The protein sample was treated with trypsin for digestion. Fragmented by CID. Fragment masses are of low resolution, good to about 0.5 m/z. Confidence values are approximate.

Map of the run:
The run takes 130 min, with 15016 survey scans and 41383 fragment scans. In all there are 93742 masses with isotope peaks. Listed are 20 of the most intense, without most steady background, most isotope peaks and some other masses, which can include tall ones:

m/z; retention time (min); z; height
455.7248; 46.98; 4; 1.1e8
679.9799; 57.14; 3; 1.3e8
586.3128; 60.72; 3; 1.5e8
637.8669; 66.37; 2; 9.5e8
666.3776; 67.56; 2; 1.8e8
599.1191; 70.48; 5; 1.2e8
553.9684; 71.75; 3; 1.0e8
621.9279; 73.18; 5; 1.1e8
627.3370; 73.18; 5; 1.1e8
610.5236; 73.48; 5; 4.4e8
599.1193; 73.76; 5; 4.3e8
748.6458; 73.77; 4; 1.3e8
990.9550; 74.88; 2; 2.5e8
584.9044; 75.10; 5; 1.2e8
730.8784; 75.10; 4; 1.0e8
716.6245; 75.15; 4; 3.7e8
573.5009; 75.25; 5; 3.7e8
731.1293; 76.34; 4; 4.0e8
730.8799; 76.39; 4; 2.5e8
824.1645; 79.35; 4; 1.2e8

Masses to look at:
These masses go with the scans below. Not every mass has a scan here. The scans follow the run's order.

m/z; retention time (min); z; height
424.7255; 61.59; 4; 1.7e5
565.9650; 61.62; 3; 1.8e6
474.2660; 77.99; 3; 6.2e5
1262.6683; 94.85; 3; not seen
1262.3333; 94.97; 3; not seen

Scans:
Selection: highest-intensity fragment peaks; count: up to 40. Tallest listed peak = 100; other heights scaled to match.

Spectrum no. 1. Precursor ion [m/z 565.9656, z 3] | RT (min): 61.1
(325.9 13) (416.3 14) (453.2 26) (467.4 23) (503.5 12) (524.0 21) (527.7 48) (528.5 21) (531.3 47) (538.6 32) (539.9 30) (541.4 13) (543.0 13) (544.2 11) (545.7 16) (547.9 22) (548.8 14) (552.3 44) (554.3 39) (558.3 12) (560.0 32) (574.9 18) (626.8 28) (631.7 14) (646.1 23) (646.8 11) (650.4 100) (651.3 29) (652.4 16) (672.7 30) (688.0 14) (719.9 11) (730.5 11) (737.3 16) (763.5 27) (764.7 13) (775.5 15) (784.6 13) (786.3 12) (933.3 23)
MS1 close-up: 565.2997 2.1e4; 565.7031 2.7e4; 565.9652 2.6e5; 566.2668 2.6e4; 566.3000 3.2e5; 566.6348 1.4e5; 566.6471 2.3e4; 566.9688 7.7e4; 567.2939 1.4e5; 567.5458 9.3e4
Sequence: DSSREPGGFLSFLRK
Assignment confidence: high
Peaks accounted for:
416.3,y3 +LRK
650.4,y5 +SF
325.9,y5++
763.5,y6 +L
527.7,y14+++
786.3,b8
933.3,b9 +F
467.4,b9++
524.0,b10++ +L
775.5,b14++
558.3,b11-H2O++ or b5-NH3
560.0,prec-H2O+++
651.3,y5 iso1
764.7,y6 iso1

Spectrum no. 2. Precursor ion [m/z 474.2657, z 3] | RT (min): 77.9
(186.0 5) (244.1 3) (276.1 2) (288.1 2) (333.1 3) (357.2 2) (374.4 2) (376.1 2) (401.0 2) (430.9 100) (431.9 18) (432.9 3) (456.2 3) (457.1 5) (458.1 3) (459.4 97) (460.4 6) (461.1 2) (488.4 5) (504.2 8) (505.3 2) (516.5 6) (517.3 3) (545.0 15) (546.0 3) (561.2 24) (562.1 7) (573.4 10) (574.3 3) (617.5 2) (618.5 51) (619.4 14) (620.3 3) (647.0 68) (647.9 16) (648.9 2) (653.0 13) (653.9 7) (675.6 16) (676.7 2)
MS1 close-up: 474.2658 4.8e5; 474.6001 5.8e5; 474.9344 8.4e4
Sequence: (cam)-AGFLDLKDFLPK
Assignment confidence: medium
Peaks accounted for:
244.1,y2 +PK
357.2,y3 +L
504.2,y4 +F
430.9,y7++ +LKD
545.0,y9++ +LD
618.5,y10++ +F
647.0,y11++ +G
186.0,b2 +(cam)-AG
333.1,b3 +F
561.2,b5 +LD
459.4,b8++ +LKD
505.3,y4 iso1
562.1,b5 iso1

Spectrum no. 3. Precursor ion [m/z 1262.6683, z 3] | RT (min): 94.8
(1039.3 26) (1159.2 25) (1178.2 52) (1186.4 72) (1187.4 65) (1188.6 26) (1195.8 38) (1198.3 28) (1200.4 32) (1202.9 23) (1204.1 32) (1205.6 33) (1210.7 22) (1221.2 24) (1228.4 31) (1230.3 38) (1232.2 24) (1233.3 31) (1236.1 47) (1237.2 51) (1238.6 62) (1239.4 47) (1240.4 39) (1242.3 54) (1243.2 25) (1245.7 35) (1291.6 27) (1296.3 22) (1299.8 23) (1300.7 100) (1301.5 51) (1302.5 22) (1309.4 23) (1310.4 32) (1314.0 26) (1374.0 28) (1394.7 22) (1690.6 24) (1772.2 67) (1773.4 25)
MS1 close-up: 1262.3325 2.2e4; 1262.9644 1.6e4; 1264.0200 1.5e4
Sequence: not identified

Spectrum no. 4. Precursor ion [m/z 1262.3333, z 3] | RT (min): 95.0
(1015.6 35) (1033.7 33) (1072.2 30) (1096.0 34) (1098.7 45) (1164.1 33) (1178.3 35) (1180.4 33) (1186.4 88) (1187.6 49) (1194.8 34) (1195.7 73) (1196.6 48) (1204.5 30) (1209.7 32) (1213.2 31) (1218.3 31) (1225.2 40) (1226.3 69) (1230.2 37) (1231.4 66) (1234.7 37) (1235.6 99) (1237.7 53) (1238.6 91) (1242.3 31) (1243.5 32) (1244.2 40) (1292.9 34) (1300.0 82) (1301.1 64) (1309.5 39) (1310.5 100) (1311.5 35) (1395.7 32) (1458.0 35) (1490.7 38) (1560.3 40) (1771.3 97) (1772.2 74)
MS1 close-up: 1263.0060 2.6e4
Sequence: KPSPEELDKGIDPDSPLFQAILDNPVVQLGLTNPK
Assignment confidence: low
Peaks accounted for:
1238.6,y23++
1194.8,b11
1072.2,b30+++

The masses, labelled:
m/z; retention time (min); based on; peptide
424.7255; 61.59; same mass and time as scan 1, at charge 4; DSSREPGGFLSFLRK
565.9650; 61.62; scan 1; DSSREPGGFLSFLRK
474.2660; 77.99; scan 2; (cam)-AGFLDLKDFLPK (uncertain)
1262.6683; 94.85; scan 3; not assigned
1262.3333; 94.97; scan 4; KPSPEELDKGIDPDSPLFQAILDNPVVQLGLTNPK (uncertain)